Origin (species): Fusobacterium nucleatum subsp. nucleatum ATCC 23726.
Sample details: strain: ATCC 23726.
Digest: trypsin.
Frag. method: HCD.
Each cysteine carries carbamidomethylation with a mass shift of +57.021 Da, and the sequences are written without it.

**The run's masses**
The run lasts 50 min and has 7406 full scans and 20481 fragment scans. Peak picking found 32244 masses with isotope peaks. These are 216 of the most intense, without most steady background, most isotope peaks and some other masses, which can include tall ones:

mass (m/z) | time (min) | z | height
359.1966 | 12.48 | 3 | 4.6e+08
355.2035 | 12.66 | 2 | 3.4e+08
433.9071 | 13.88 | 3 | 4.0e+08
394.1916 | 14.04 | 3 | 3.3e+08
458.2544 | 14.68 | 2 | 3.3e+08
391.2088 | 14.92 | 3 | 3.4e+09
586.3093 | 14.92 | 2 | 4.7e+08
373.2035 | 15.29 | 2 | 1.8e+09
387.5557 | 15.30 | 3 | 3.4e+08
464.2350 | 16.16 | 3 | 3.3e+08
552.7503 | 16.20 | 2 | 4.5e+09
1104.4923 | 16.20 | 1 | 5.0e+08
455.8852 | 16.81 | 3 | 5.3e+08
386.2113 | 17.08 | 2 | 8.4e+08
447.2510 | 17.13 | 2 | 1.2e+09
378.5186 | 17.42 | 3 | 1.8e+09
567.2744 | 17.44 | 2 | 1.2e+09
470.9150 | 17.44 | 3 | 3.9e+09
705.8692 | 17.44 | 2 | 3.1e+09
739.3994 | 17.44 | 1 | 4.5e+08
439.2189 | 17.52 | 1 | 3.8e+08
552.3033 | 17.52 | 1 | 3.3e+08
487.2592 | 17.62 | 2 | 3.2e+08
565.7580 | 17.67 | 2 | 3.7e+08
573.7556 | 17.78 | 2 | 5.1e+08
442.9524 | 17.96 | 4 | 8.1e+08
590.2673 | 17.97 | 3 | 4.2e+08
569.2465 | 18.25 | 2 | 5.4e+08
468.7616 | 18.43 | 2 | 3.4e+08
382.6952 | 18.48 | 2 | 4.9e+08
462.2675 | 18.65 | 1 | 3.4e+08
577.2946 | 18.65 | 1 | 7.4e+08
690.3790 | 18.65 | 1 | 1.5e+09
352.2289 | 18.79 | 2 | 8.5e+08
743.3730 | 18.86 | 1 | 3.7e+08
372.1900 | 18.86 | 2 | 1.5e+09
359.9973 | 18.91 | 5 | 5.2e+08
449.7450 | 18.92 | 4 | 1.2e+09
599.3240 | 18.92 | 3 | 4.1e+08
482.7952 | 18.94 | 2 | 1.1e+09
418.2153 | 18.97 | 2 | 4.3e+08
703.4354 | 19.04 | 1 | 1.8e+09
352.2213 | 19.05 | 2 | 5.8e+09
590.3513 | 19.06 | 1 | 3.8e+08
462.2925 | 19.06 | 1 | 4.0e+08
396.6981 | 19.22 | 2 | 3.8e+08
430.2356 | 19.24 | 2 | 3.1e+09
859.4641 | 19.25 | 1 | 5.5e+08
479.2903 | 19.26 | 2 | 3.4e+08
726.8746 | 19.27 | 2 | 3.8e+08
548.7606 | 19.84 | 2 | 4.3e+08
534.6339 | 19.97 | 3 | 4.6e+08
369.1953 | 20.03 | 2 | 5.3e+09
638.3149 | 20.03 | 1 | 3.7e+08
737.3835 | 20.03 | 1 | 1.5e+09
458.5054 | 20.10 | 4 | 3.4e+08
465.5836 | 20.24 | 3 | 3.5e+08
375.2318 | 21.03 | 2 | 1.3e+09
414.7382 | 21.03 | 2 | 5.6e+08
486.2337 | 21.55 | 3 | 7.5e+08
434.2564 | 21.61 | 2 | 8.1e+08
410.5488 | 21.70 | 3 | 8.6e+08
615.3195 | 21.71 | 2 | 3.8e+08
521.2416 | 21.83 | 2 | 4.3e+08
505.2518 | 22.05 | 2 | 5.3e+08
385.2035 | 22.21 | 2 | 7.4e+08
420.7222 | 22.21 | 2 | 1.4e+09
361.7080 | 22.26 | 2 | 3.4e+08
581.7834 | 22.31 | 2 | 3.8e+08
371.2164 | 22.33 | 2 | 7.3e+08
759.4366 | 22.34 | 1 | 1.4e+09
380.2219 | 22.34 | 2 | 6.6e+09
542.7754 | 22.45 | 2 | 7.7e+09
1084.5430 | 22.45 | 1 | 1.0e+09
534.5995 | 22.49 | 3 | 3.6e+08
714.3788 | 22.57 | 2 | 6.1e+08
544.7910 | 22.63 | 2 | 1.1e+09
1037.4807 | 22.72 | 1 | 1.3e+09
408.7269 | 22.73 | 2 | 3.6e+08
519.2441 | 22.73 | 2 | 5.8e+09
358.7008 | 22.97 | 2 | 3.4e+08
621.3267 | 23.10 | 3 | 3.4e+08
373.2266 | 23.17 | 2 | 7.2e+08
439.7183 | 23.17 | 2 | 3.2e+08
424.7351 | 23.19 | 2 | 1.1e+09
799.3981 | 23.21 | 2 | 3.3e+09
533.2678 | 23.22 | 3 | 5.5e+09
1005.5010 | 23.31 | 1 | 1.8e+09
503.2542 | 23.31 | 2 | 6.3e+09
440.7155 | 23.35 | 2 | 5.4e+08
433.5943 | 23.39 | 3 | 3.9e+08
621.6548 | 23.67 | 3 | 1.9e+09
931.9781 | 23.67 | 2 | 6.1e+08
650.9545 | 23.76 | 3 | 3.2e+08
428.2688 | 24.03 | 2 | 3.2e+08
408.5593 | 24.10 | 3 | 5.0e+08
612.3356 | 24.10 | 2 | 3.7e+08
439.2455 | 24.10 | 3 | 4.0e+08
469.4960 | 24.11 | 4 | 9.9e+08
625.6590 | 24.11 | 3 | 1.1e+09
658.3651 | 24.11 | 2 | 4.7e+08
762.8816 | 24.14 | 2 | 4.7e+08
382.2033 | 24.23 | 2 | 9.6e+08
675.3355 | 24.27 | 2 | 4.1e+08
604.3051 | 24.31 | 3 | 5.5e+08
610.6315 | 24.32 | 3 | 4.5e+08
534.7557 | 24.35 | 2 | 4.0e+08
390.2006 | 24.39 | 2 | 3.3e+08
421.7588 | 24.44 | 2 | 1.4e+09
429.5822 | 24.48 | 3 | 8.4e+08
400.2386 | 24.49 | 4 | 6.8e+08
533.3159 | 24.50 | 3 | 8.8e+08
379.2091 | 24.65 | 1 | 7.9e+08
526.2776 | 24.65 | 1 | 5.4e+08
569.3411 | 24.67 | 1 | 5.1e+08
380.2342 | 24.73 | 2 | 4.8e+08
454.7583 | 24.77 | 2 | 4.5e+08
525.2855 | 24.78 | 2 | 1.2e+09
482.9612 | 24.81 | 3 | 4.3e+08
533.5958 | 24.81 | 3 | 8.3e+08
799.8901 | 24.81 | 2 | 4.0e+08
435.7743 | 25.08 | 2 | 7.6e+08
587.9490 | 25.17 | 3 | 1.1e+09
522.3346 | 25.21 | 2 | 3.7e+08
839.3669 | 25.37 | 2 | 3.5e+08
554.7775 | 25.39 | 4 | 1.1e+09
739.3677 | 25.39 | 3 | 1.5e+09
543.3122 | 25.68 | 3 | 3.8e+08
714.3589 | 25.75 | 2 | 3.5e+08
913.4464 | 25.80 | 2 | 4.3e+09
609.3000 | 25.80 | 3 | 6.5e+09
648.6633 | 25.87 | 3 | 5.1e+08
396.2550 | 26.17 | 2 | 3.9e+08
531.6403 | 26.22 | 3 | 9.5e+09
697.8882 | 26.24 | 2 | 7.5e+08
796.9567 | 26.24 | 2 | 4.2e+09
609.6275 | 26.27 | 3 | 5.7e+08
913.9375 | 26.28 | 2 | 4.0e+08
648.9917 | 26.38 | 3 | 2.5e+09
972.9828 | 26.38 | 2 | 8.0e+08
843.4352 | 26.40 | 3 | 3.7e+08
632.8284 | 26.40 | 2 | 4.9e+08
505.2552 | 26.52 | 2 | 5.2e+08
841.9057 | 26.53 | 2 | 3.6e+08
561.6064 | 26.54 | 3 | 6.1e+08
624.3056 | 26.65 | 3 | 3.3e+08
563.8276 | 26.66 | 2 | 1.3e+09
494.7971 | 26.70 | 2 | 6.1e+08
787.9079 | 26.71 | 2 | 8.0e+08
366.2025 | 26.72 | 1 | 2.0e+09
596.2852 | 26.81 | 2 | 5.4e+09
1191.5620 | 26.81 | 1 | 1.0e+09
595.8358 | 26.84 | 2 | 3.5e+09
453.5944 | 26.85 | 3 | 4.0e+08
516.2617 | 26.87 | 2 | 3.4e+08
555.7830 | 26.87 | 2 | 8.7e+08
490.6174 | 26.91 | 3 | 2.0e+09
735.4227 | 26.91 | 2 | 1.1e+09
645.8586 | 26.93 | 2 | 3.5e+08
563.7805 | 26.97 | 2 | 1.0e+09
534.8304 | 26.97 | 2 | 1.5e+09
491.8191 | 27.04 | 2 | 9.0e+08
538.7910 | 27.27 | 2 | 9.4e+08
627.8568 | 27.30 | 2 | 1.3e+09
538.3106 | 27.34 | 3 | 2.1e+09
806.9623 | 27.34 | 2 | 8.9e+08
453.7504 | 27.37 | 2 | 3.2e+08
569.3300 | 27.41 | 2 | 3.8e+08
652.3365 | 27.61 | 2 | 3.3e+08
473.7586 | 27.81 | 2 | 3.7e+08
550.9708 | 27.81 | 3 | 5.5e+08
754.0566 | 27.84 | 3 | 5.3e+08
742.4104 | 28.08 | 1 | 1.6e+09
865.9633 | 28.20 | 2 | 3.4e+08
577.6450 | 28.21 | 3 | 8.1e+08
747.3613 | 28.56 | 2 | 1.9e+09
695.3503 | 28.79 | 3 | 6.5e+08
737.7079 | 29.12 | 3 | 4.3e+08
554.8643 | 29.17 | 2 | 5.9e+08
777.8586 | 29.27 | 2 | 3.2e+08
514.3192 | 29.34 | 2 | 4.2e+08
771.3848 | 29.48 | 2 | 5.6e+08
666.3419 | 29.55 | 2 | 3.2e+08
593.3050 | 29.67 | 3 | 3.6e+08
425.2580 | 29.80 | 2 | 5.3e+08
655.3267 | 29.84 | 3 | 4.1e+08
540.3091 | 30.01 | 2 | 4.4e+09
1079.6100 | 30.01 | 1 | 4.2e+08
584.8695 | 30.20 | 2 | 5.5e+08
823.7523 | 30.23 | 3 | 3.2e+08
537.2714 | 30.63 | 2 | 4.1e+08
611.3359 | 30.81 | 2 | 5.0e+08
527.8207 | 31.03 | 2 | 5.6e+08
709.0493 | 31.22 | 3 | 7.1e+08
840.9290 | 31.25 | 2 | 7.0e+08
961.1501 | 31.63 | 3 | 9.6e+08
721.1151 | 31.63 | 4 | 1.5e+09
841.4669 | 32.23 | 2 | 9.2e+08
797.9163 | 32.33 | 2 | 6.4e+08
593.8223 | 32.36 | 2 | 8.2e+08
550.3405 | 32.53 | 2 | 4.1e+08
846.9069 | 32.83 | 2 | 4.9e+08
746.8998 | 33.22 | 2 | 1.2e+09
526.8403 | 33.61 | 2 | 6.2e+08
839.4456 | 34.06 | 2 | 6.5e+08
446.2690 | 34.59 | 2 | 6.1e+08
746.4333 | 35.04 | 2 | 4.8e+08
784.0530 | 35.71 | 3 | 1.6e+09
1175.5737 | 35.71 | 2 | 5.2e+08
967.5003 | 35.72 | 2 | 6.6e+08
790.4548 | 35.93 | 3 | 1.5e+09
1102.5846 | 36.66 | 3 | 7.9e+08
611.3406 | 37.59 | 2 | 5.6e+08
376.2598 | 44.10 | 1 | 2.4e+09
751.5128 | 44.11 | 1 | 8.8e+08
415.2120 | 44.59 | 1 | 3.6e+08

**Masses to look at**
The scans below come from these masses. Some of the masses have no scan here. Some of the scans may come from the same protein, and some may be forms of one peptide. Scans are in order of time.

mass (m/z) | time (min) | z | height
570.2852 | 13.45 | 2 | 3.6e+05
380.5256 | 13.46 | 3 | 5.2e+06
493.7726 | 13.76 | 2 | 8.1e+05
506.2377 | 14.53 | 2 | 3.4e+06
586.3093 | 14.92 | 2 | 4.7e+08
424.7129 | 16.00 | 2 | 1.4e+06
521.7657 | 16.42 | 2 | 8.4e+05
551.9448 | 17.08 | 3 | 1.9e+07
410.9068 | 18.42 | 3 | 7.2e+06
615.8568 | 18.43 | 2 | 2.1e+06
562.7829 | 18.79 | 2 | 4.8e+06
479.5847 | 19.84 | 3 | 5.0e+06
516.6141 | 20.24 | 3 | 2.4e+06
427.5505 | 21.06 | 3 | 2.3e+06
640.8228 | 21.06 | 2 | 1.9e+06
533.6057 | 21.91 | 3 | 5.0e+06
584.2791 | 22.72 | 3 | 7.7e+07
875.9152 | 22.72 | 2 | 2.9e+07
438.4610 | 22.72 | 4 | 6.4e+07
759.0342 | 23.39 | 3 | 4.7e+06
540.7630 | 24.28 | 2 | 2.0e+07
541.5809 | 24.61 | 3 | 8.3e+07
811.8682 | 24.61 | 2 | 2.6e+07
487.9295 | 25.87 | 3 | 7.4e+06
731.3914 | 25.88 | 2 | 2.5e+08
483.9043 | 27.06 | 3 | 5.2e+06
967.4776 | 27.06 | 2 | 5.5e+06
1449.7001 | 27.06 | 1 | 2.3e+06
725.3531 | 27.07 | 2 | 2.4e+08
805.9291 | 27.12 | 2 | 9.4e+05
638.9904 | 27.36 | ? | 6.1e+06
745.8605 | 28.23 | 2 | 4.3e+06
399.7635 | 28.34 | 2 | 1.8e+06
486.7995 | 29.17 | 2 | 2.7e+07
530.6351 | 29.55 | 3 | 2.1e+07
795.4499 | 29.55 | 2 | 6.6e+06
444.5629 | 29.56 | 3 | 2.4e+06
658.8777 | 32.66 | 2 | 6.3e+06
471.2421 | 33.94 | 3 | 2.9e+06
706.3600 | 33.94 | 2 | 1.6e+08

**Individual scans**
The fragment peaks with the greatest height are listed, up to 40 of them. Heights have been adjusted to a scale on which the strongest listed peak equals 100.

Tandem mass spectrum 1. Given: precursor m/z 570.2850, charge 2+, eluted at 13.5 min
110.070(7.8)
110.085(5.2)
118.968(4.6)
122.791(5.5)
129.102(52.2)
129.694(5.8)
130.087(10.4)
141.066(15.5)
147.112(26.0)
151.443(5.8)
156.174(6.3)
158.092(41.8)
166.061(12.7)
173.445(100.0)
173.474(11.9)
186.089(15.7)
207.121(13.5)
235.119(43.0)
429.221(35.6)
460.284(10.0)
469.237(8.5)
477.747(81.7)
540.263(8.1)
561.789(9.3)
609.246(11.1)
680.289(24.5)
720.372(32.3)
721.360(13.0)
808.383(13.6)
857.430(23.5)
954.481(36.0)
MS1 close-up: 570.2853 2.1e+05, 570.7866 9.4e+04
Top candidate: NAPHMENAKK [99%]
Peaks accounted for:
- H immonium, 110.07
- y1-H2O, 129.10
- y1-NH3, 130.09
- y1, 147.11
- a2, 158.09
- b2, 186.09
- int(PH), 235.12
- y7²⁺, 429.22
- y4, 460.28
- y8-NH3²⁺, 469.24
- y8²⁺, 477.75
- int(PHMEN), 609.25
- b6, 680.29
- y6, 720.37
- y7, 857.43
- y8, 954.48

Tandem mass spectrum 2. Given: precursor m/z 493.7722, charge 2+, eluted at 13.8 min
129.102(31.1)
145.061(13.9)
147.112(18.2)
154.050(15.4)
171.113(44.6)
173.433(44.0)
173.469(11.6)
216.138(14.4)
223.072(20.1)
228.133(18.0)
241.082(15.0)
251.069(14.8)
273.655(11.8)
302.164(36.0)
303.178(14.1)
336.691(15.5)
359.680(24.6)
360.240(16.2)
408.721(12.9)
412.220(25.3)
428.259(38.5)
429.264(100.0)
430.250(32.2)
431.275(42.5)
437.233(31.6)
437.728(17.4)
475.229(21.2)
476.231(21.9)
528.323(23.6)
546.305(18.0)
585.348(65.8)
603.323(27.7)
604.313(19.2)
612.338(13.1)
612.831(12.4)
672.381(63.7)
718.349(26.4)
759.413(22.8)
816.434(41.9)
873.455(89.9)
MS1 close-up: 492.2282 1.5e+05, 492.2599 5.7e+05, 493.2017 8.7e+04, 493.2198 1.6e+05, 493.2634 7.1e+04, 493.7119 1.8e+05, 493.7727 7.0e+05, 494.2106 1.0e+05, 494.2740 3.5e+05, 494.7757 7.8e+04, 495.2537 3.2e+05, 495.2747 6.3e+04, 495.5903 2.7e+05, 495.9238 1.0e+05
Top candidate: LGGSSGGARPK [99%]
Peaks accounted for:
- y1-H2O, 129.10
- y1, 147.11
- b2, 171.11
- b3, 228.13
- y7²⁺, 336.69
- y9²⁺, 408.72
- y10²⁺, 437.23
- y5, 528.32
- y6, 585.35
- y7, 672.38
- y8, 759.41
- y9, 816.43
- y10, 873.46

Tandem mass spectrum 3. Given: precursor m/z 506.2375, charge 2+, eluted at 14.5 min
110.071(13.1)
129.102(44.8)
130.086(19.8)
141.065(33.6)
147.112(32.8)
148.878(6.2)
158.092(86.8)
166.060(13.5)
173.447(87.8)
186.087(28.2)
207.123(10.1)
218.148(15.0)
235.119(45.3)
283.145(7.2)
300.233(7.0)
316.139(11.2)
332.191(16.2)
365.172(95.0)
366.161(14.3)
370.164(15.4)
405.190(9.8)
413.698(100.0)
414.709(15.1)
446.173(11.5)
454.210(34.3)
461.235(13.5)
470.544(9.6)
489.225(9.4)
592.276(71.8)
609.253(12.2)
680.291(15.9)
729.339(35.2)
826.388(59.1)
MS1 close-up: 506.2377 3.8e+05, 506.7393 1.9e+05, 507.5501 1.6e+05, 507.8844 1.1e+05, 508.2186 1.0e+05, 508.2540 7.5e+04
Against scan 1, the neutral mass is about 128.09 Da lighter. Recurring here: that scan's b2, b6 and y1. Shifted by that mass, divided by the ion's charge: that scan's y4 to 332.19 (y3 here), y6 to 592.28 (y5 here), y7 to 729.34 (y6 here), y7²⁺ to 365.17 (y6²⁺ here), y8 to 826.39 (y7 here).
Top candidate: NAPHMENAK [99%]
Peaks accounted for:
- H immonium, 110.07
- y1-H2O, 129.10
- y1-NH3, 130.09
- y1, 147.11
- a2, 158.09
- b2, 186.09
- int(PH-CO), 207.12
- y2, 218.15
- int(PH), 235.12
- b3, 283.15
- y3, 332.19
- y6²⁺, 365.17
- int(PHM), 366.16
- y7-NH3²⁺, 405.19
- y7²⁺, 413.70
- int(MENA), 446.17
- y4, 461.24
- y5, 592.28
- b6, 680.29
- y6, 729.34
- y7, 826.39

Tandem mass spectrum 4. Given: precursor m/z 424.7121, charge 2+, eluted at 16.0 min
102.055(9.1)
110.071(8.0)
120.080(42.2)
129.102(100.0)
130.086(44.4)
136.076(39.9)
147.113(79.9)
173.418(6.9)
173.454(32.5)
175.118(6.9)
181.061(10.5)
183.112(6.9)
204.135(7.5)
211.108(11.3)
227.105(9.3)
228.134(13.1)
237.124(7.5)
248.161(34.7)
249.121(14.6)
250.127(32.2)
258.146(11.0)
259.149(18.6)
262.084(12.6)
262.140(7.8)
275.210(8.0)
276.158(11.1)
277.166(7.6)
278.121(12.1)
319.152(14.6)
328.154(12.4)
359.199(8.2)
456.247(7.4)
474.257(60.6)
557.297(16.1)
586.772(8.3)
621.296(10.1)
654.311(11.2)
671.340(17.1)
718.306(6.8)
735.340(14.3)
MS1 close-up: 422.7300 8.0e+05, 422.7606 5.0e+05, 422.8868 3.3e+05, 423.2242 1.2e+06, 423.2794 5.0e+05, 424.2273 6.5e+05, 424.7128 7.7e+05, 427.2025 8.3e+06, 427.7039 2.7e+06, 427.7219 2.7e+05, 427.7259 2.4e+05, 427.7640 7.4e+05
Top candidate: INM(ox)PETK [95%]
Peaks accounted for:
- E immonium, 102.06
- y1-H2O, 129.10
- y1-NH3, 130.09
- y1, 147.11
- b2-NH3, 211.11
- b2, 228.13
- y2, 248.16
- int(PET), 328.15
- y3-H2O, 359.20
- y4-H2O, 456.25
- y4, 474.26
- y5-CH4SO, 557.30
- y5, 621.30
- y6-CH4SO, 671.34
- y6-NH3, 718.31
- y6, 735.34

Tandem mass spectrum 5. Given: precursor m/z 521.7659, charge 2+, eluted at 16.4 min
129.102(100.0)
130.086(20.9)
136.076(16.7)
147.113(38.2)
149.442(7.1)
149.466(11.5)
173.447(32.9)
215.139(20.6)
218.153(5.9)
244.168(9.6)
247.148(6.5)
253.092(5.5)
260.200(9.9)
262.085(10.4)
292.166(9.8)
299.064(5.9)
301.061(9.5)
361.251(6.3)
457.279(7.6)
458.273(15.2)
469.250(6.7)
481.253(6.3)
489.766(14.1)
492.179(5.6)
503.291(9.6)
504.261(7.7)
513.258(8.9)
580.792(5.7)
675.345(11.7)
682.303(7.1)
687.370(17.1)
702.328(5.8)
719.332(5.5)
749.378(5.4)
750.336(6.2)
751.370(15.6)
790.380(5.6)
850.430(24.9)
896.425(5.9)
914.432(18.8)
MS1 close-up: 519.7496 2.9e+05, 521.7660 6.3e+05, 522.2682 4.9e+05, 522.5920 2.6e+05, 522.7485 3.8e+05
Top candidate: KYNM(ox)ETIK [99%]
Peaks accounted for:
- y1-H2O, 129.10
- y1-NH3, 130.09
- Y immonium, 136.08
- y1, 147.11
- y2, 260.20
- b2, 292.17
- y3, 361.25
- precursor-CH4SO²⁺, 489.77
- int(NM(ox)ET), 492.18
- precursor-NH3²⁺, 513.26
- b5, 682.30
- y6-CH4SO, 687.37
- y6, 751.37
- y7-CH4SO, 850.43
- b7, 896.43
- y7, 914.43

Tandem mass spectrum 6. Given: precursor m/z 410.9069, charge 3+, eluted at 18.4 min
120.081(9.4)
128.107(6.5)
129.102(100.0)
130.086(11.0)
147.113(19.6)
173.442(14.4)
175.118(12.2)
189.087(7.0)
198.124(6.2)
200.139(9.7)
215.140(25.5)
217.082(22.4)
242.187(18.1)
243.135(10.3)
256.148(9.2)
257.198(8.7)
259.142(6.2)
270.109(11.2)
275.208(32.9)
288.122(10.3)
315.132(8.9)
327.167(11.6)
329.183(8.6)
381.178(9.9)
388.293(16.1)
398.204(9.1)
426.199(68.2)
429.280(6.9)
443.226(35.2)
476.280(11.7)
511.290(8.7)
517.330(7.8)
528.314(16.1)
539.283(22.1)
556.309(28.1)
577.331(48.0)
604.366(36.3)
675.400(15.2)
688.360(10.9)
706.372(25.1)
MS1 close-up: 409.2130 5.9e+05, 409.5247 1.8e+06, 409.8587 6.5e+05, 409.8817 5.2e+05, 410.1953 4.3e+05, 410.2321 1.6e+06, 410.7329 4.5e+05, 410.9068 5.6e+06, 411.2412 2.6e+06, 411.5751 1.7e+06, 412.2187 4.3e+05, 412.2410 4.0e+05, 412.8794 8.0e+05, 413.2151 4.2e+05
Top candidate: KAENIASEIKK [99%]
Peaks accounted for:
- y1-H2O, 129.10
- y1-NH3, 130.09
- y1, 147.11
- int(SE-CO), 189.09
- b2, 200.14
- int(EI-CO), 215.14
- int(SE), 217.08
- int(IK), 242.19
- int(EI), 243.14
- y2-H2O, 257.20
- int(ASE-H2O), 270.11
- y2, 275.21
- int(ASE), 288.12
- int(AEN), 315.13
- b3, 329.18
- y3, 388.29
- b4-NH3, 426.20
- b4, 443.23
- y4, 517.33
- a5, 528.31
- b5-NH3, 539.28
- b5, 556.31
- y5, 604.37
- y6, 675.40

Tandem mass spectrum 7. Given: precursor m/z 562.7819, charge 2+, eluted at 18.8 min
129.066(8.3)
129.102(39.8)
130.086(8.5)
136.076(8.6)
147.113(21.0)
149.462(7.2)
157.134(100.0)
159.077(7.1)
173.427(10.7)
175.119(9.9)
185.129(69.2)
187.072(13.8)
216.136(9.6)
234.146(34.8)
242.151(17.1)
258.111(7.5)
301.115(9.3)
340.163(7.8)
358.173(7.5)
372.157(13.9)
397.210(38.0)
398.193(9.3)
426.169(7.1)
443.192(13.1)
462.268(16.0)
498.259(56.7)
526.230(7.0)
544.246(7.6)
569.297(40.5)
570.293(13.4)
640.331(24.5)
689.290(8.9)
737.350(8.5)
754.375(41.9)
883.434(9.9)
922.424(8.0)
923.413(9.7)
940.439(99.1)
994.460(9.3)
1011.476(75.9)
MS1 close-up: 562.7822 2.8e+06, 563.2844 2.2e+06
Top candidate: IAGENAATYSK [99%]
Peaks accounted for:
- int(AG), 129.07
- y1-H2O, 129.10
- y1-NH3, 130.09
- Y immonium, 136.08
- y1, 147.11
- a2, 157.13
- int(GE-CO), 159.08
- b2, 185.13
- int(GE), 187.07
- y2-H2O, 216.14
- y2, 234.15
- b3, 242.15
- int(AGE), 258.11
- int(GEN), 301.12
- int(NAAT), 358.17
- y3, 397.21
- y4, 498.26
- y5, 569.30
- y6, 640.33
- y7-NH3, 737.35
- y7, 754.38
- y9-H2O, 922.42
- y9-NH3, 923.41
- y9, 940.44
- y10, 1011.48

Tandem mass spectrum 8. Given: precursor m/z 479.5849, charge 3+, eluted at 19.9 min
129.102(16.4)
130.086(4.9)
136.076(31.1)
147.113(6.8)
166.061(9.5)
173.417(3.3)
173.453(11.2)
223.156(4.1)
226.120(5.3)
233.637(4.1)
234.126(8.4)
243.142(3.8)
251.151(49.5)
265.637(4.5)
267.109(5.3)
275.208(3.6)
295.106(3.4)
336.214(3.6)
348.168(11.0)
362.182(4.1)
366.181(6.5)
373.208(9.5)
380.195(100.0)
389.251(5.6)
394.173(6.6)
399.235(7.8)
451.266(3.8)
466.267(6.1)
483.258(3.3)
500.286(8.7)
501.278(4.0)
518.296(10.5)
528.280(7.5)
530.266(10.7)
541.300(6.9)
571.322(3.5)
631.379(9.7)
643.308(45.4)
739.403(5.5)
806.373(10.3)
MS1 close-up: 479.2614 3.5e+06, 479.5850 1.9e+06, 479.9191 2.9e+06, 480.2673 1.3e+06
Top candidate: RIEEDYLENKK [99%]
Peaks accounted for:
- y1-H2O, 129.10
- y1-NH3, 130.09
- Y immonium, 136.08
- y1, 147.11
- y2, 275.21
- y3, 389.25
- b3, 399.24
- y4-H2O, 500.29
- y4, 518.30
- b4, 528.28
- y5, 631.38
- b5, 643.31
- b6, 806.37

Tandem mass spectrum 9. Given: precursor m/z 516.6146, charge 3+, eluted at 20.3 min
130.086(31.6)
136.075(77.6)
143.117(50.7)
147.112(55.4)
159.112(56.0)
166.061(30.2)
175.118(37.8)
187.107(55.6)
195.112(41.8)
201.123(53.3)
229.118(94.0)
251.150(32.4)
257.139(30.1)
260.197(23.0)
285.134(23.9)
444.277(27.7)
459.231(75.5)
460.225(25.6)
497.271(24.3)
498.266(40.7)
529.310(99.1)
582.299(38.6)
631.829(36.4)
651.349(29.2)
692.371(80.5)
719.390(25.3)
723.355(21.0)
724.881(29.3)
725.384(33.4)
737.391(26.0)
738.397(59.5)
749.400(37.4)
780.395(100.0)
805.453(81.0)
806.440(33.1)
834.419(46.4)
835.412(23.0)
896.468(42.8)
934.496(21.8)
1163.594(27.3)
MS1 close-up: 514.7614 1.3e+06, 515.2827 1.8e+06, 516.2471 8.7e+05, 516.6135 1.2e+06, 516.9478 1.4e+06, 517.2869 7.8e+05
Top candidate: VSVVSNKDTSSPSLK [99%]
Peaks accounted for:
- y1-NH3, 130.09
- y1, 147.11
- a2, 159.11
- b2, 187.11
- y2, 260.20
- y4, 444.28
- y11²⁺, 582.30
- y12²⁺, 631.83
- y7, 719.39
- y14²⁺, 724.88
- y14²⁺ iso1, 725.38
- y8, 834.42
- y11, 1163.59

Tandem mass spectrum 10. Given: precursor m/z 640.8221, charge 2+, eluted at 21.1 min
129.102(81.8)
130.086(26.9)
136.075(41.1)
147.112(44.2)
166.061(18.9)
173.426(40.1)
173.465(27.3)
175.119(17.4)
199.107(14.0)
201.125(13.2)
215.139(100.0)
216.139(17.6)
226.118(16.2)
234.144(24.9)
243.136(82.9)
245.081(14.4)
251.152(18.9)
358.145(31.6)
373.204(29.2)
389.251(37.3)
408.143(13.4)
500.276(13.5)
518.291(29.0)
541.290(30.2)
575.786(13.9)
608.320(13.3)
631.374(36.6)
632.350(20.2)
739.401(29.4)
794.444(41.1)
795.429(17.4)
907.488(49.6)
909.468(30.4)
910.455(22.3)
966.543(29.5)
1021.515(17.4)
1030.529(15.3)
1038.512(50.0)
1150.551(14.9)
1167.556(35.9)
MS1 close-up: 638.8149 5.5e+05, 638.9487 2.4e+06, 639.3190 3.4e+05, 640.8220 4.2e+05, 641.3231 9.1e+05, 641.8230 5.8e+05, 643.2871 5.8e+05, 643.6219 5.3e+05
Relative to scan 8, the neutral mass is about 156.10 Da lighter. The peaks in common include scan 8's y1, y3, y4 and y5. Shifted by that mass: that scan's b3 to 243.14 (b2 here).
Top candidate: IEEDYLENKK [99%]
Peaks accounted for:
- y1-H2O, 129.10
- y1-NH3, 130.09
- Y immonium, 136.08
- y1, 147.11
- a2, 215.14
- b2, 243.14
- y3, 389.25
- int(EDY), 408.14
- y4-H2O, 500.28
- y4, 518.29
- y5, 631.37
- y6, 794.44
- y7, 909.47
- y8, 1038.51
- y9, 1167.56

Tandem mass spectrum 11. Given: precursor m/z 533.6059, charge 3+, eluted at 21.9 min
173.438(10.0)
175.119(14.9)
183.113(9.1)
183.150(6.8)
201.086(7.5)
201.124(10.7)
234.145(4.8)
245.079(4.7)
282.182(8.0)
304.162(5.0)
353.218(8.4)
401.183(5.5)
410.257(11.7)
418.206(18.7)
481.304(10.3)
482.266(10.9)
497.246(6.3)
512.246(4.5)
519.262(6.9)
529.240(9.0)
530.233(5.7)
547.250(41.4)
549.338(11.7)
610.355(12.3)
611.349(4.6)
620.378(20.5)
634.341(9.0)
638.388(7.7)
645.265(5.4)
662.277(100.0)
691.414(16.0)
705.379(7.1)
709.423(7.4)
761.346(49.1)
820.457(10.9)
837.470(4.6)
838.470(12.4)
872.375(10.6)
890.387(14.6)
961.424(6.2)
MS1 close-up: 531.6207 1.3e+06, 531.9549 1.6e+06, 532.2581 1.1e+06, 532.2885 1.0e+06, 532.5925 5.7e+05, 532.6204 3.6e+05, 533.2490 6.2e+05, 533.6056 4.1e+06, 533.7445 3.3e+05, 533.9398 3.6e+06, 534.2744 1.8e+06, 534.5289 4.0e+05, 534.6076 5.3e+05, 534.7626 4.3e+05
Top candidate: EVKPIAAEVDENER [99%]
Peaks accounted for:
- y1, 175.12
- int(AE), 201.09
- a2, 201.12
- int(DE), 245.08
- int(PIA), 282.18
- y2, 304.16
- int(PIAA), 353.22
- y3-NH3, 401.18
- y3, 418.21
- int(PIAAE), 482.27
- y4-H2O, 529.24
- y4, 547.25
- b5-H2O, 549.34
- b6-H2O, 620.38
- b6, 638.39
- y5, 662.28
- b7-H2O, 691.41
- b7, 709.42
- y6, 761.35
- b8-H2O, 820.46
- b8, 838.47
- y7-H2O, 872.38
- y7, 890.39
- y8, 961.42

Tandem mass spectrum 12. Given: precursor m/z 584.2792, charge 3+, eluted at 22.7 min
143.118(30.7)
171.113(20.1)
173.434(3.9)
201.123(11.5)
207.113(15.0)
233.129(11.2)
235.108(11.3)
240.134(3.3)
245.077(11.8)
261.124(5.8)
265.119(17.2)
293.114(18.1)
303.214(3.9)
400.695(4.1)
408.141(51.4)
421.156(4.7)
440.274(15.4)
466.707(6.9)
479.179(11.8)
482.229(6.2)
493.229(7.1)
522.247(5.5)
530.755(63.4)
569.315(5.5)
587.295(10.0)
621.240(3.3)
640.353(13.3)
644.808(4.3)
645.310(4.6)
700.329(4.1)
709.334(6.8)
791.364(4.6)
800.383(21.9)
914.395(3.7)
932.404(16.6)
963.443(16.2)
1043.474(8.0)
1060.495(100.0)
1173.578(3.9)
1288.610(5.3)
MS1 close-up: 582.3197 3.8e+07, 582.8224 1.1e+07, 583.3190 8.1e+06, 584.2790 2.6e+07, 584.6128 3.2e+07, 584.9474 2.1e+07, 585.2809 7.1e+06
Top candidate: VAYEDIPYCAEHRK [99%]
Peaks accounted for:
- a2, 143.12
- b2, 171.11
- int(AY-CO), 207.11
- int(PY-CO), 233.13
- int(AY), 235.11
- int(ED), 245.08
- int(PY), 261.12
- int(YE-CO), 265.12
- int(YE), 293.11
- y2, 303.21
- y6²⁺, 400.70
- int(YED), 408.14
- int(PYC), 421.16
- y3, 440.27
- int(AYED), 479.18
- y7²⁺, 482.23
- y8²⁺, 530.76
- y4, 569.32
- y9²⁺, 587.30
- y5, 640.35
- y10²⁺, 644.81
- y10²⁺ iso1, 645.31
- y11-H2O²⁺, 700.33
- y11²⁺, 709.33
- y6, 800.38
- y7, 963.44
- y8-NH3, 1043.47
- y8, 1060.50
- y9, 1173.58
- y10, 1288.61

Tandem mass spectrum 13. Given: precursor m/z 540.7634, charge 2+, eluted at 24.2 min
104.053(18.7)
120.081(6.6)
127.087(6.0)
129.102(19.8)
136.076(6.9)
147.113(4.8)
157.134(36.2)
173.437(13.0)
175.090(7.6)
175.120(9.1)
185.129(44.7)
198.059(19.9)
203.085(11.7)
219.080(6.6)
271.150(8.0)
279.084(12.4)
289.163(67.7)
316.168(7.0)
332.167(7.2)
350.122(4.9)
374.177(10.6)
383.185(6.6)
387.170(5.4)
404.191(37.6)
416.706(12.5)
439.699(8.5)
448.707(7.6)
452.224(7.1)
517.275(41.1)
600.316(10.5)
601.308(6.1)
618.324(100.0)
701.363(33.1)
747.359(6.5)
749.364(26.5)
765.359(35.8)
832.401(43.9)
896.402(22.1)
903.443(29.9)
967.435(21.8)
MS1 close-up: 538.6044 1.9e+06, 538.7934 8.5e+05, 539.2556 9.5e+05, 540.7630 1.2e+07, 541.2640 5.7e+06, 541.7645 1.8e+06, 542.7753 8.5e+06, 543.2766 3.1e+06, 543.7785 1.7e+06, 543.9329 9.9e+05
Top candidate: IAMM(ox)TLDGGR [80%] or IAM(ox)MTLDGGR [15%]
The doubt is over which residue is modified.
Peaks accounted for (first sequence):
- M immonium, 104.05
- a2, 157.13
- int(AM-CO), 175.09
- y1, 175.12
- b2, 185.13
- int(AM), 203.09
- int(MM(ox)), 279.08
- y3, 289.16
- b3, 316.17
- int(AMM(ox)), 350.12
- y7-H2O²⁺, 374.18
- y7²⁺, 383.19
- y4, 404.19
- y8-CH4SO²⁺, 416.71
- y8-H2O²⁺, 439.70
- y8²⁺, 448.71
- y5, 517.28
- y6-H2O, 600.32
- y6, 618.32
- y7-CH4SO, 701.36
- y7, 765.36
- y8-CH4SO, 832.40
- y8, 896.40
- y9-CH4SO, 903.44
- y9, 967.44

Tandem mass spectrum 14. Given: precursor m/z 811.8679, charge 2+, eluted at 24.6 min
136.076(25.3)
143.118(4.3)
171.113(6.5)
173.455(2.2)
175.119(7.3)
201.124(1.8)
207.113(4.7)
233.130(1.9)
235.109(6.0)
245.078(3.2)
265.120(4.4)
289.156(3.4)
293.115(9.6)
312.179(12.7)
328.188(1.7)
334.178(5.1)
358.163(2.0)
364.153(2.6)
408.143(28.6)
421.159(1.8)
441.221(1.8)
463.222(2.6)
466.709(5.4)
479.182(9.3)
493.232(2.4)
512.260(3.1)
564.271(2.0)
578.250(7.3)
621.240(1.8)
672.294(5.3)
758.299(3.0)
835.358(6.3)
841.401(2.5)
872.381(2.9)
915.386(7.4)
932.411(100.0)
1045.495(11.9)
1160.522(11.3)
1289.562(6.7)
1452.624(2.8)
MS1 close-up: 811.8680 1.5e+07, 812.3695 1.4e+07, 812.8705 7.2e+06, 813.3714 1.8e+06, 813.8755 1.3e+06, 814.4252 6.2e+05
Compared with scan 12, this peptide measures about 128.09 Da lighter. Recurring here: that scan's b2. Shifted by that mass: scan 12's y2 to 175.12 (y1 here), y3 to 312.18 (y2 here), y4 to 441.22 (y3 here), y5 to 512.26 (y4 here), y6 to 672.29 (y5 here).
Top candidate: VAYEDIPYCAEHR [99%]
Peaks accounted for:
- Y immonium, 136.08
- a2, 143.12
- b2, 171.11
- y1, 175.12
- int(AY-CO), 207.11
- int(AY), 235.11
- int(ED), 245.08
- int(YE-CO), 265.12
- int(YE), 293.12
- y2, 312.18
- b3, 334.18
- int(EDI), 358.16
- int(AYE), 364.15
- int(YED), 408.14
- int(PYC), 421.16
- y3, 441.22
- b4, 463.22
- y7²⁺, 466.71
- int(AYED), 479.18
- y4, 512.26
- b5, 578.25
- int(PYCAE), 621.24
- y5, 672.29
- int(PYCAEH), 758.30
- y6, 835.36
- y7-NH3, 915.39
- y7, 932.41
- y8, 1045.50
- y9, 1160.52
- y10, 1289.56
- y11, 1452.62

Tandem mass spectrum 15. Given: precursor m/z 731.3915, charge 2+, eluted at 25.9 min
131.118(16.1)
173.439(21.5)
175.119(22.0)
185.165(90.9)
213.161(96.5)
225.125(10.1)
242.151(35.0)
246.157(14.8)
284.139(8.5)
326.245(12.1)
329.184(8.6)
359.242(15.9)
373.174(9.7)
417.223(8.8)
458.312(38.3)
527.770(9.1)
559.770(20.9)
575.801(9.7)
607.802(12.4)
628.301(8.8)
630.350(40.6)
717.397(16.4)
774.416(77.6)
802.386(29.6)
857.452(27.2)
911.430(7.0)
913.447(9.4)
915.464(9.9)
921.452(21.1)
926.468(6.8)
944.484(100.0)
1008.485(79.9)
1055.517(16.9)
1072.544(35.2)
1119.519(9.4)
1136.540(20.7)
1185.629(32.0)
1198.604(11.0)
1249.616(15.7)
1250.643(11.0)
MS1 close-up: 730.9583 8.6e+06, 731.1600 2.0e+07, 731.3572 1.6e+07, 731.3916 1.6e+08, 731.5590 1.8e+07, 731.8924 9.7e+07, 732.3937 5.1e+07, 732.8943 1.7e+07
Top candidate: VILQSM(ox)GSGDVLAR [99%]
Peaks accounted for:
- y1, 175.12
- a2, 185.17
- b2, 213.16
- int(LQ), 242.15
- y2, 246.16
- b3, 326.25
- int(LQS), 329.18
- y3, 359.24
- y4, 458.31
- y11-H2O²⁺, 559.77
- y6, 630.35
- y7, 717.40
- y8, 774.42
- y9-CH4SO, 857.45
- y9, 921.45
- y10-CH4SO, 944.48
- y10, 1008.49
- y11-CH4SO, 1072.54
- y11-NH3, 1119.52
- y11, 1136.54
- y12-CH4SO, 1185.63
- b12-H2O, 1198.60
- y12, 1249.62

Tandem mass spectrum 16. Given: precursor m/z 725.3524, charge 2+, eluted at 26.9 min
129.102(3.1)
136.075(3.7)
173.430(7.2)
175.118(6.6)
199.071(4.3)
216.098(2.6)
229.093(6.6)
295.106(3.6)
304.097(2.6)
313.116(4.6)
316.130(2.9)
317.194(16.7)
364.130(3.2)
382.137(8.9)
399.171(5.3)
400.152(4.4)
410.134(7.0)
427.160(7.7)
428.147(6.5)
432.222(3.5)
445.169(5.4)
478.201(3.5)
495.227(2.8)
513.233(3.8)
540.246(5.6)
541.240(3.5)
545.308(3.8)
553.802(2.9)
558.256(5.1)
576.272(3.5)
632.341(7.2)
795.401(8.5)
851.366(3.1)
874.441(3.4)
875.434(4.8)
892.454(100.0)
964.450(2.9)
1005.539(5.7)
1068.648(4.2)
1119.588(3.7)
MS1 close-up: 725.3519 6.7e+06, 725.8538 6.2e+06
Top candidate: ESNNLPYSLDAAR [99%]
Peaks accounted for:
- Y immonium, 136.08
- y1, 175.12
- b2-H2O, 199.07
- int(NN), 229.09
- b3-H2O, 313.12
- y3, 317.19
- b4-H2O, 427.16
- b4-NH3, 428.15
- y4, 432.22
- b4, 445.17
- b5-H2O, 540.25
- y5, 545.31
- b5, 558.26
- int(PYSLD), 576.27
- y6, 632.34
- y7, 795.40
- y8-H2O, 874.44
- y8-NH3, 875.43
- y8, 892.45
- y9, 1005.54
- y10, 1119.59

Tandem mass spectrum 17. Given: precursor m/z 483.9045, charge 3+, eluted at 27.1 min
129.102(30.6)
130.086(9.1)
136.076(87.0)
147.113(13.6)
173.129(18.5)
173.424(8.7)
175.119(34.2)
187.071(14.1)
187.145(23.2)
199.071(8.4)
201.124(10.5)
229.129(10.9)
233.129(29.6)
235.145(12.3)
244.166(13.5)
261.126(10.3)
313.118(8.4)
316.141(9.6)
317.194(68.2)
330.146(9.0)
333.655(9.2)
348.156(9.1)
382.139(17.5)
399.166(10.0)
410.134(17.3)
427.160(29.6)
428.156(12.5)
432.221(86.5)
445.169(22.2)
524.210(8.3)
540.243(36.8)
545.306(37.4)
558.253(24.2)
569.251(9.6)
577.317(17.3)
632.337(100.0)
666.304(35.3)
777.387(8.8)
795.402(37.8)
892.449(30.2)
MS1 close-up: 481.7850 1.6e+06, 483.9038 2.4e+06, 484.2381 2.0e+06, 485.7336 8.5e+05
Same neutral mass as scan 16, in a different charge state and at about the same time. The peaks in common include that scan's b5, y1, y3, y4, y5, y6, y7 and y8.
Top candidate: ESNNLPYSLDAAR [99%]
Peaks accounted for:
- Y immonium, 136.08
- int(SL-CO), 173.13
- y1, 175.12
- int(DA), 187.07
- b2-H2O, 199.07
- int(SL), 201.12
- y2-NH3, 229.13
- int(PY-CO), 233.13
- int(PY), 261.13
- b3-H2O, 313.12
- y3, 317.19
- int(PYS-H2O), 330.15
- int(PYS), 348.16
- b4-H2O, 427.16
- y4, 432.22
- b4, 445.17
- b5-H2O, 540.24
- y5, 545.31
- b5, 558.25
- y6, 632.34
- y7-H2O, 777.39
- y7, 795.40
- y8, 892.45

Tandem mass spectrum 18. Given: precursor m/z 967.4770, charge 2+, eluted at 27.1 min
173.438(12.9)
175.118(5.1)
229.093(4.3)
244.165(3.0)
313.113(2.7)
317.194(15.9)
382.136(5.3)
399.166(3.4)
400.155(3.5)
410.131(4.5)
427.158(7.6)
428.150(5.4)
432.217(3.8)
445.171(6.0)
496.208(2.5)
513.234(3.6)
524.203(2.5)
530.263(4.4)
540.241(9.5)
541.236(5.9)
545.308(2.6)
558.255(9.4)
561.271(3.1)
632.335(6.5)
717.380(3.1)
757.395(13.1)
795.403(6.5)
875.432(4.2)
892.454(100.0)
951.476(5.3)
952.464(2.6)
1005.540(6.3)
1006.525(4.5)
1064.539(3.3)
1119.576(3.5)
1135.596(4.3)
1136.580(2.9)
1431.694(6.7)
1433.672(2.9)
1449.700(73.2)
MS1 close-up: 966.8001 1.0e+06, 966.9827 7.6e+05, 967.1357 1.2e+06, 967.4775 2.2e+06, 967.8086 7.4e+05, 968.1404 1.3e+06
Against scan 17, the neutral mass is about 484.25 Da heavier. Shared peaks include scan 17's y1, y3, y4, y5, y6, y7 and y8.
Top candidate: AAWRESNNLPYSLDAAR [99%]
Peaks accounted for:
- y1, 175.12
- int(NN), 229.09
- y3, 317.19
- y4, 432.22
- int(ESNN), 445.17
- b9-NH3²⁺, 513.23
- y5, 545.31
- b10-H2O²⁺, 561.27
- y6, 632.34
- y7, 795.40
- y8-NH3, 875.43
- y8, 892.45
- y9, 1005.54
- y10, 1119.58
- y13-H2O, 1431.69
- y13, 1449.70

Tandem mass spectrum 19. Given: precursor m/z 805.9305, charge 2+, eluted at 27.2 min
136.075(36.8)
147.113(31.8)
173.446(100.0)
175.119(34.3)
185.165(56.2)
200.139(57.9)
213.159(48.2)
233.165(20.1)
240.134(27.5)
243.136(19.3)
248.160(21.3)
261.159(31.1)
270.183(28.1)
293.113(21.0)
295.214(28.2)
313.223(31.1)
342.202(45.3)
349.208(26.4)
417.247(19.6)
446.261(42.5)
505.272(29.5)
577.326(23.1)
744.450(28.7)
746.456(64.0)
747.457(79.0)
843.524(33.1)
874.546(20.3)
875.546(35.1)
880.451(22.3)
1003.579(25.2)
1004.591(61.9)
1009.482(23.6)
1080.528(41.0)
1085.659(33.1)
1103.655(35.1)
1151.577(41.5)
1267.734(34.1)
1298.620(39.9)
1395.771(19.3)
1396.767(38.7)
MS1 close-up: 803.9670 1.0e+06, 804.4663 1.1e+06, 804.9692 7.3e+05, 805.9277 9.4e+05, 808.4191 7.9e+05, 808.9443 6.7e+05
Top candidate: AKLFAAETAMEVTTK [99%]
Peaks accounted for:
- y1, 147.11
- b2, 200.14
- y2, 248.16
- b3-H2O, 295.21
- b3, 313.22
- y3, 349.21
- y5, 577.33
- y8, 880.45
- y9, 1009.48
- y10, 1080.53
- y11, 1151.58
- y12, 1298.62

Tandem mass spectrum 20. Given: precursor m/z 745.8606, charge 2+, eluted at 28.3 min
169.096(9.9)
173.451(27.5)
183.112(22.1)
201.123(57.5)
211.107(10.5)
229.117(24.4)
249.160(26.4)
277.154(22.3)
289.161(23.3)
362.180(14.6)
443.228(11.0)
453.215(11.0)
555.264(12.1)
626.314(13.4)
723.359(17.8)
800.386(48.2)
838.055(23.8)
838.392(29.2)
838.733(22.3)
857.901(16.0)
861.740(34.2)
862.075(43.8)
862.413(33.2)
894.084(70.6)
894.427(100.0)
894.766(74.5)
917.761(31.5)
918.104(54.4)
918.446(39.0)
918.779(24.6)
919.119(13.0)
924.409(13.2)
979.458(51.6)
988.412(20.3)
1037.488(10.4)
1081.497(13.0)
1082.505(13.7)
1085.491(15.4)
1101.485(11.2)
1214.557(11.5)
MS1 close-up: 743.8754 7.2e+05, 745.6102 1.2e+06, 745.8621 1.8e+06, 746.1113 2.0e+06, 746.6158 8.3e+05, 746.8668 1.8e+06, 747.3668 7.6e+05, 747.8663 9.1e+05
Top candidate: YILLSYNNM(ox)SEK [25%]
Peaks accounted for:
- a2, 249.16
- b2, 277.15
- y8-CH4SO, 924.41
- y8, 988.41
- y9-CH4SO, 1037.49
- y9, 1101.49
- y10, 1214.56

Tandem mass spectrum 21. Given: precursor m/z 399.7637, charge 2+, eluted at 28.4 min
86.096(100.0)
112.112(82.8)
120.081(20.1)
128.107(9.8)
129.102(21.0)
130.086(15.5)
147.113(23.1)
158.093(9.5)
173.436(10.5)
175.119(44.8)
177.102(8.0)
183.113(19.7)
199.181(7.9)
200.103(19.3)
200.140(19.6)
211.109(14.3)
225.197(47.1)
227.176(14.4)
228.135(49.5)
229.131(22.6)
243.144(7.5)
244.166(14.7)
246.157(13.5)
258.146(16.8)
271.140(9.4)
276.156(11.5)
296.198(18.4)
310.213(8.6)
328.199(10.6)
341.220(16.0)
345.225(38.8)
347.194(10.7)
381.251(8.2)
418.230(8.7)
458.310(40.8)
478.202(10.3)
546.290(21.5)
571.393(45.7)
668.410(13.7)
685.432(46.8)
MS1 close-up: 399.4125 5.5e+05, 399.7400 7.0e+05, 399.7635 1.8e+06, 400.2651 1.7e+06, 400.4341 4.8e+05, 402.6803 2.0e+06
Top candidate: INLLVAR [99%]
Peaks accounted for:
- L/I immonium, 86.10
- y1-NH3, 158.09
- y1, 175.12
- int(LL-CO), 199.18
- a2, 200.14
- b2-NH3, 211.11
- int(LL), 227.18
- b2, 228.14
- y2-NH3, 229.13
- y2, 246.16
- y3-NH3, 328.20
- b3, 341.22
- y3, 345.23
- y4, 458.31
- y5, 571.39
- y6-NH3, 668.41
- y6, 685.43

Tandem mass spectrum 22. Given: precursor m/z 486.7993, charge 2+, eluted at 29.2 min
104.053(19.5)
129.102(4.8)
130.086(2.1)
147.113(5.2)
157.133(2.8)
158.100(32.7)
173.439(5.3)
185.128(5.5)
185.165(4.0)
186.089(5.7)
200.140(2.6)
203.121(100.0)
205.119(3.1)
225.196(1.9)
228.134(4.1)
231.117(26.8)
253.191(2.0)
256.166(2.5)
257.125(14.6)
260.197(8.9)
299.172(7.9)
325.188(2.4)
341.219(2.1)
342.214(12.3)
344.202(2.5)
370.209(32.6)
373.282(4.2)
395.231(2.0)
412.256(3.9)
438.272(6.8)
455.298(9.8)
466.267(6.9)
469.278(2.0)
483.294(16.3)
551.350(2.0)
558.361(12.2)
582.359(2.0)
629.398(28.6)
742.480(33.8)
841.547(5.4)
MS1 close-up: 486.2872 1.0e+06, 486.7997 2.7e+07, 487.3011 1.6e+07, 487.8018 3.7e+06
Top candidate: MVIAANIIK [99%]
Peaks accounted for:
- M immonium, 104.05
- y1-H2O, 129.10
- y1-NH3, 130.09
- y1, 147.11
- int(IA-CO), 157.13
- int(IA), 185.13
- int(AN), 186.09
- int(NI-CO), 200.14
- a2, 203.12
- int(NI), 228.13
- b2, 231.12
- int(IAA), 256.17
- int(AAN), 257.13
- y2, 260.20
- int(ANI), 299.17
- int(NII), 341.22
- b3, 344.20
- int(IAAN), 370.21
- y3, 373.28
- int(ANII), 412.26
- y5, 558.36
- y6, 629.40
- y7, 742.48
- y8, 841.55

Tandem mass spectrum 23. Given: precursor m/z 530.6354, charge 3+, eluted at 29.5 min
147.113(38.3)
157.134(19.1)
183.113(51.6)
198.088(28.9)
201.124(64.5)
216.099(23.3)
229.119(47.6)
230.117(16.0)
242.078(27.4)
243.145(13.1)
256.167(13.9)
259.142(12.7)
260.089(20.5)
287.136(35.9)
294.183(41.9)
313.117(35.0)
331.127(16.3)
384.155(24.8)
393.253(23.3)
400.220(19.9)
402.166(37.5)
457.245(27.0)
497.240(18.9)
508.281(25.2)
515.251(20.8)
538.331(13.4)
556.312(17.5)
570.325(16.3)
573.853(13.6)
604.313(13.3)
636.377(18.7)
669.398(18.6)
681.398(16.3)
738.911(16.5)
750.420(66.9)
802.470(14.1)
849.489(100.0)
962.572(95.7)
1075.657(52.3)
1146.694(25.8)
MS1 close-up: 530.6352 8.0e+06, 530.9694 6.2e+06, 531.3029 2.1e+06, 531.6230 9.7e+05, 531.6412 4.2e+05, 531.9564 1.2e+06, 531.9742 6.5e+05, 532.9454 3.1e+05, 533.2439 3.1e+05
Top candidate: LDGSAALLVNKDVFK [99%]
Peaks accounted for:
- y1, 147.11
- int(GSA-H2O), 198.09
- a2, 201.12
- int(GSA), 216.10
- b2, 229.12
- int(SAA), 230.12
- int(DGS-H2O), 242.08
- int(NK), 243.15
- int(AAL), 256.17
- int(DGS), 260.09
- int(GSAA), 287.14
- y2, 294.18
- int(DGSA), 331.13
- y3, 393.25
- int(VNKD), 457.25
- b6-H2O, 497.24
- y4, 508.28
- b6, 515.25
- y9²⁺, 538.33
- y10²⁺, 573.85
- y5, 636.38
- y13²⁺, 681.40
- y14²⁺, 738.91
- y6, 750.42
- y7, 849.49
- y8, 962.57
- y9, 1075.66
- y10, 1146.69

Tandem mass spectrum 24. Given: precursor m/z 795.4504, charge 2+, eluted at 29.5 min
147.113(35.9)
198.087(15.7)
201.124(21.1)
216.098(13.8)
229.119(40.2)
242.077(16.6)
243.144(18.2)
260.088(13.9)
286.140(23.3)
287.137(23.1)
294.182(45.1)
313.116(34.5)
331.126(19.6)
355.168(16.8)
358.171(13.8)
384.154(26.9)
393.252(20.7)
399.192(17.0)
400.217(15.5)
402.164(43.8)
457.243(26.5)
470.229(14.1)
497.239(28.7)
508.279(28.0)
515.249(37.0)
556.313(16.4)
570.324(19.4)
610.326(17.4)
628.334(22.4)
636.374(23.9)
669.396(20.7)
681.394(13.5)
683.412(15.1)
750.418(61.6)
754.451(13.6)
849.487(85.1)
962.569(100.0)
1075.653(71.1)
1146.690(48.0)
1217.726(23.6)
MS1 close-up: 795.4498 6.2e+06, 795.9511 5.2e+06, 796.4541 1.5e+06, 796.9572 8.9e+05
Same neutral mass as scan 23, in a different charge state and at about the same time. The peaks in common include that scan's y4, y5, y6, y7, y8, y9, y10 and y13²⁺.
Top candidate: LDGSAALLVNKDVFK [99%]
Peaks accounted for:
- y1, 147.11
- int(GSA-H2O), 198.09
- a2, 201.12
- int(GSA), 216.10
- b2, 229.12
- int(DGS-H2O), 242.08
- int(NK), 243.14
- int(DGS), 260.09
- b3, 286.14
- int(GSAA), 287.14
- y2, 294.18
- int(DGSA), 331.13
- int(NKD), 358.17
- y3, 393.25
- int(VNKD), 457.24
- b6-H2O, 497.24
- y4, 508.28
- b6, 515.25
- b7-H2O, 610.33
- b7, 628.33
- y5, 636.37
- y13²⁺, 681.39
- y6, 750.42
- y7, 849.49
- y8, 962.57
- y9, 1075.65
- y10, 1146.69
- y11, 1217.73

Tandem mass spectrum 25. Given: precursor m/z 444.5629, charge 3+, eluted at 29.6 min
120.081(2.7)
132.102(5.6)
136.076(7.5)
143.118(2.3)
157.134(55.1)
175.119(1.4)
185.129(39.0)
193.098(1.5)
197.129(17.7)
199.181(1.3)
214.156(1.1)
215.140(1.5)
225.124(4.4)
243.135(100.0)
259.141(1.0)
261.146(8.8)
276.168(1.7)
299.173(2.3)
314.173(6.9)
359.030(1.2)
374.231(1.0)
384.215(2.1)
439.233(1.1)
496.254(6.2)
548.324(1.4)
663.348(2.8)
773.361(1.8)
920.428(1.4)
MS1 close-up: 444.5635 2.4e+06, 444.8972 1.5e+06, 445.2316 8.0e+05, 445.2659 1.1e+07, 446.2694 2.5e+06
Top candidate: AVQIFGGYGYTR [90%]
Peaks accounted for:
- F immonium, 120.08
- Y immonium, 136.08
- a2, 143.12
- y1, 175.12
- y2-NH3, 259.14
- y2, 276.17
- b3, 299.17
- y3, 439.23
- y4, 496.25
- y7, 773.36
- y8, 920.43

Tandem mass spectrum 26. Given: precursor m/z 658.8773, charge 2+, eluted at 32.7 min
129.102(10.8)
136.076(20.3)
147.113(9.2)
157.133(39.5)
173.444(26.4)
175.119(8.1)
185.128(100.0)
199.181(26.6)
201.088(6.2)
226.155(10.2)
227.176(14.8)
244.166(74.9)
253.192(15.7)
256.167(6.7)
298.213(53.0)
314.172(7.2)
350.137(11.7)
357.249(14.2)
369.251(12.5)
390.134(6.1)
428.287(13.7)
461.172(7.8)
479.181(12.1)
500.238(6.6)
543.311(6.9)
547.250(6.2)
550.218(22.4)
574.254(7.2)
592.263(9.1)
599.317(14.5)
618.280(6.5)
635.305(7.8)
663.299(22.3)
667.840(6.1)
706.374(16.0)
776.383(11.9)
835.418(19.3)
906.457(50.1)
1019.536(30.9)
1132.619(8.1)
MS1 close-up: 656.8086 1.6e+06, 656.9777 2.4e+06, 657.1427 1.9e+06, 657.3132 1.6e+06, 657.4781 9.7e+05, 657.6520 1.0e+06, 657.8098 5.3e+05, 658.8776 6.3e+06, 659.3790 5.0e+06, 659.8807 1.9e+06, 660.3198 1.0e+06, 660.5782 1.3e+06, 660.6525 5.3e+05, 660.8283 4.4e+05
Top candidate: IAILAEYDALPK [99%]
Peaks accounted for:
- y1-H2O, 129.10
- Y immonium, 136.08
- y1, 147.11
- a2, 157.13
- b2, 185.13
- int(IL-CO), 199.18
- int(AE), 201.09
- y2-H2O, 226.16
- int(IL), 227.18
- y2, 244.17
- b3, 298.21
- int(LAE), 314.17
- int(YDA), 350.14
- y3, 357.25
- int(AILA), 369.25
- y4, 428.29
- y5, 543.31
- y6, 706.37
- y7, 835.42
- y8, 906.46
- y9, 1019.54
- y10, 1132.62

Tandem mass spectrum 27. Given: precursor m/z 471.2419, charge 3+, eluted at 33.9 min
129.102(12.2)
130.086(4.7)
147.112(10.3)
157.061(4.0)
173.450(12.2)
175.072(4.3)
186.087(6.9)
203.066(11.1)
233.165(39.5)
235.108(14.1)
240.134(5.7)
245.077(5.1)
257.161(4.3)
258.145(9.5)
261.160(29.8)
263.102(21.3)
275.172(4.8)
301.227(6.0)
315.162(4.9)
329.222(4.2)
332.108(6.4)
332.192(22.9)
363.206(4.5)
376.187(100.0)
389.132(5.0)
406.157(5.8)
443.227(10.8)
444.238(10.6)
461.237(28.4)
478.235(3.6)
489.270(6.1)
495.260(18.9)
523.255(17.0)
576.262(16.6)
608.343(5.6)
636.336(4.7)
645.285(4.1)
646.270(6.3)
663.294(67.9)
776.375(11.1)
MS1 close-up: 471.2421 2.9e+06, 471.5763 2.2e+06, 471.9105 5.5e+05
Top candidate: FIDFLISDEGQK [99%]
Peaks accounted for:
- y1-H2O, 129.10
- y1-NH3, 130.09
- y1, 147.11
- int(SD-CO), 175.07
- int(GQ), 186.09
- int(SD), 203.07
- a2, 233.17
- int(DF-CO), 235.11
- int(DE), 245.08
- y2-H2O, 257.16
- y2-NH3, 258.15
- b2, 261.16
- int(DF), 263.10
- y2, 275.17
- int(SDE), 332.11
- y3, 332.19
- b3, 376.19
- int(SDEG), 389.13
- y4-H2O, 443.23
- y4, 461.24
- int(IDFL), 489.27
- a4, 495.26
- b4, 523.26
- y5, 576.26
- a5, 608.34
- b5, 636.34
- y6-H2O, 645.29
- y6-NH3, 646.27
- y6, 663.29
- y7, 776.38

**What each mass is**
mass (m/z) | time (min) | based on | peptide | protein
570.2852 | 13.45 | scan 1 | NAPHMENAKK | ABC transporter, solute-binding protein (D5RBX4)
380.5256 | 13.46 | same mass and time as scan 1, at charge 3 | NAPHMENAKK | ABC transporter, solute-binding protein (D5RBX4)
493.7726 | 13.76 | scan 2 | LGGSSGGARPK | HipA domain protein (D5RDG5)
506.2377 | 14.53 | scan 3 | NAPHMENAK | ABC transporter, solute-binding protein (D5RBX4)
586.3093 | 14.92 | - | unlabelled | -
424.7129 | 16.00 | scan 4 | INM(ox)PETK | HipA domain protein (D5RDG5)
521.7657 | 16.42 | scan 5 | KYNM(ox)ETIK | Polysaccharide deacetylase (D5RFT0)
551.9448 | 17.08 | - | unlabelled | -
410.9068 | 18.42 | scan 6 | KAENIASEIKK | HipA domain protein (D5RDG5)
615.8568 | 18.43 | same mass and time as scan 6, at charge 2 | KAENIASEIKK | HipA domain protein (D5RDG5)
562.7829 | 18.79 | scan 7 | IAGENAATYSK | Urocanate reductase (D5RE27)
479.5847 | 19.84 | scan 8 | RIEEDYLENKK | Polysaccharide deacetylase (D5RFT0)
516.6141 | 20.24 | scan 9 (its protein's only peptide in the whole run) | VSVVSNKDTSSPSLK | Lipoprotein (D5RFD1) (rests on one peptide)
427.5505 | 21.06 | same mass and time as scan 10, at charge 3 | IEEDYLENKK | Polysaccharide deacetylase (D5RFT0)
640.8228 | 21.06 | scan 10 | IEEDYLENKK | Polysaccharide deacetylase (D5RFT0)
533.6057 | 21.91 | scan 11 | EVKPIAAEVDENER | bcd2
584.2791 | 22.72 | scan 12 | VAYEDIPYCAEHRK | ABC transporter, solute-binding protein (D5RBX4)
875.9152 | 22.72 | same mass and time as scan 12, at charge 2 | VAYEDIPYCAEHRK | ABC transporter, solute-binding protein (D5RBX4)
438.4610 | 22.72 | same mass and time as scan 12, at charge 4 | VAYEDIPYCAEHRK | ABC transporter, solute-binding protein (D5RBX4)
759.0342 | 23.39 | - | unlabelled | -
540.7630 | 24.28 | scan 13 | IAMM(ox)TLDGGR (site uncertain) | bcd2
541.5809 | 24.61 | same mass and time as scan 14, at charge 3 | VAYEDIPYCAEHR | ABC transporter, solute-binding protein (D5RBX4)
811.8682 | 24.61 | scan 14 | VAYEDIPYCAEHR | ABC transporter, solute-binding protein (D5RBX4)
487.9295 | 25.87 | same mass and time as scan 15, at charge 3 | VILQSM(ox)GSGDVLAR | ABC transporter, solute-binding protein (D5RBX4)
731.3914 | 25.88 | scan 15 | VILQSM(ox)GSGDVLAR | ABC transporter, solute-binding protein (D5RBX4)
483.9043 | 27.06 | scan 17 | ESNNLPYSLDAAR | bcd2
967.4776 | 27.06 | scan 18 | AAWRESNNLPYSLDAAR | bcd2
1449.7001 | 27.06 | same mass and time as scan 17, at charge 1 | ESNNLPYSLDAAR | bcd2
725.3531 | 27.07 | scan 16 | ESNNLPYSLDAAR | bcd2
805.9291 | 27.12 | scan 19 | AKLFAAETAMEVTTK | bcd2
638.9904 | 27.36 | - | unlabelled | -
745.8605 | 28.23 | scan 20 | YILLSYNNM(ox)SEK (only a guess) | dam, if the peptide is right
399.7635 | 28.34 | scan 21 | INLLVAR | Polysaccharide deacetylase (D5RFT0)
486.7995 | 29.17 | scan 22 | MVIAANIIK | bcd2
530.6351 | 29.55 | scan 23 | LDGSAALLVNKDVFK | ABC transporter, solute-binding protein (D5RBX4)
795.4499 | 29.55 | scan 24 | LDGSAALLVNKDVFK | ABC transporter, solute-binding protein (D5RBX4)
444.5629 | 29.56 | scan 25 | AVQIFGGYGYTR | bcd2
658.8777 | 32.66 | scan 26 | IAILAEYDALPK | amaA
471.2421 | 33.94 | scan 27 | FIDFLISDEGQK | ABC transporter, solute-binding protein (D5RBX4)
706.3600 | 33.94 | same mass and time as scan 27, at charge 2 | FIDFLISDEGQK | ABC transporter, solute-binding protein (D5RBX4)

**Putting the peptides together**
- Scans 1, 3, 12, 14, 15, 23, 24 and 27: 7 peptides of ABC transporter, solute-binding protein (HMPREF0397_0709, D5RBX4). These scans cover residues 66-79, 135-149, 277-298 and 327-340 of its 352 residues.
- Scans 2, 4 and 6: 3 peptides of HipA domain protein (HMPREF0397_1250, D5RDG5). These scans cover residues 155-165, 204-210 and 357-367 of its 381 residues.
- Scans 5, 8, 10 and 21: 4 peptides of Polysaccharide deacetylase (HMPREF0397_2065, D5RFT0). These scans cover residues 58-65, 274-284 and 352-358 of its 370 residues.
- Scans 11, 13, 16, 17, 18, 19, 22 and 25: 7 peptides of Acyl-CoA dehydrogenase, C-terminal domain protein (bcd2, D5RDU9). These scans cover residues 23-36, 236-245, 304-347 and 373-381 of its 381 residues.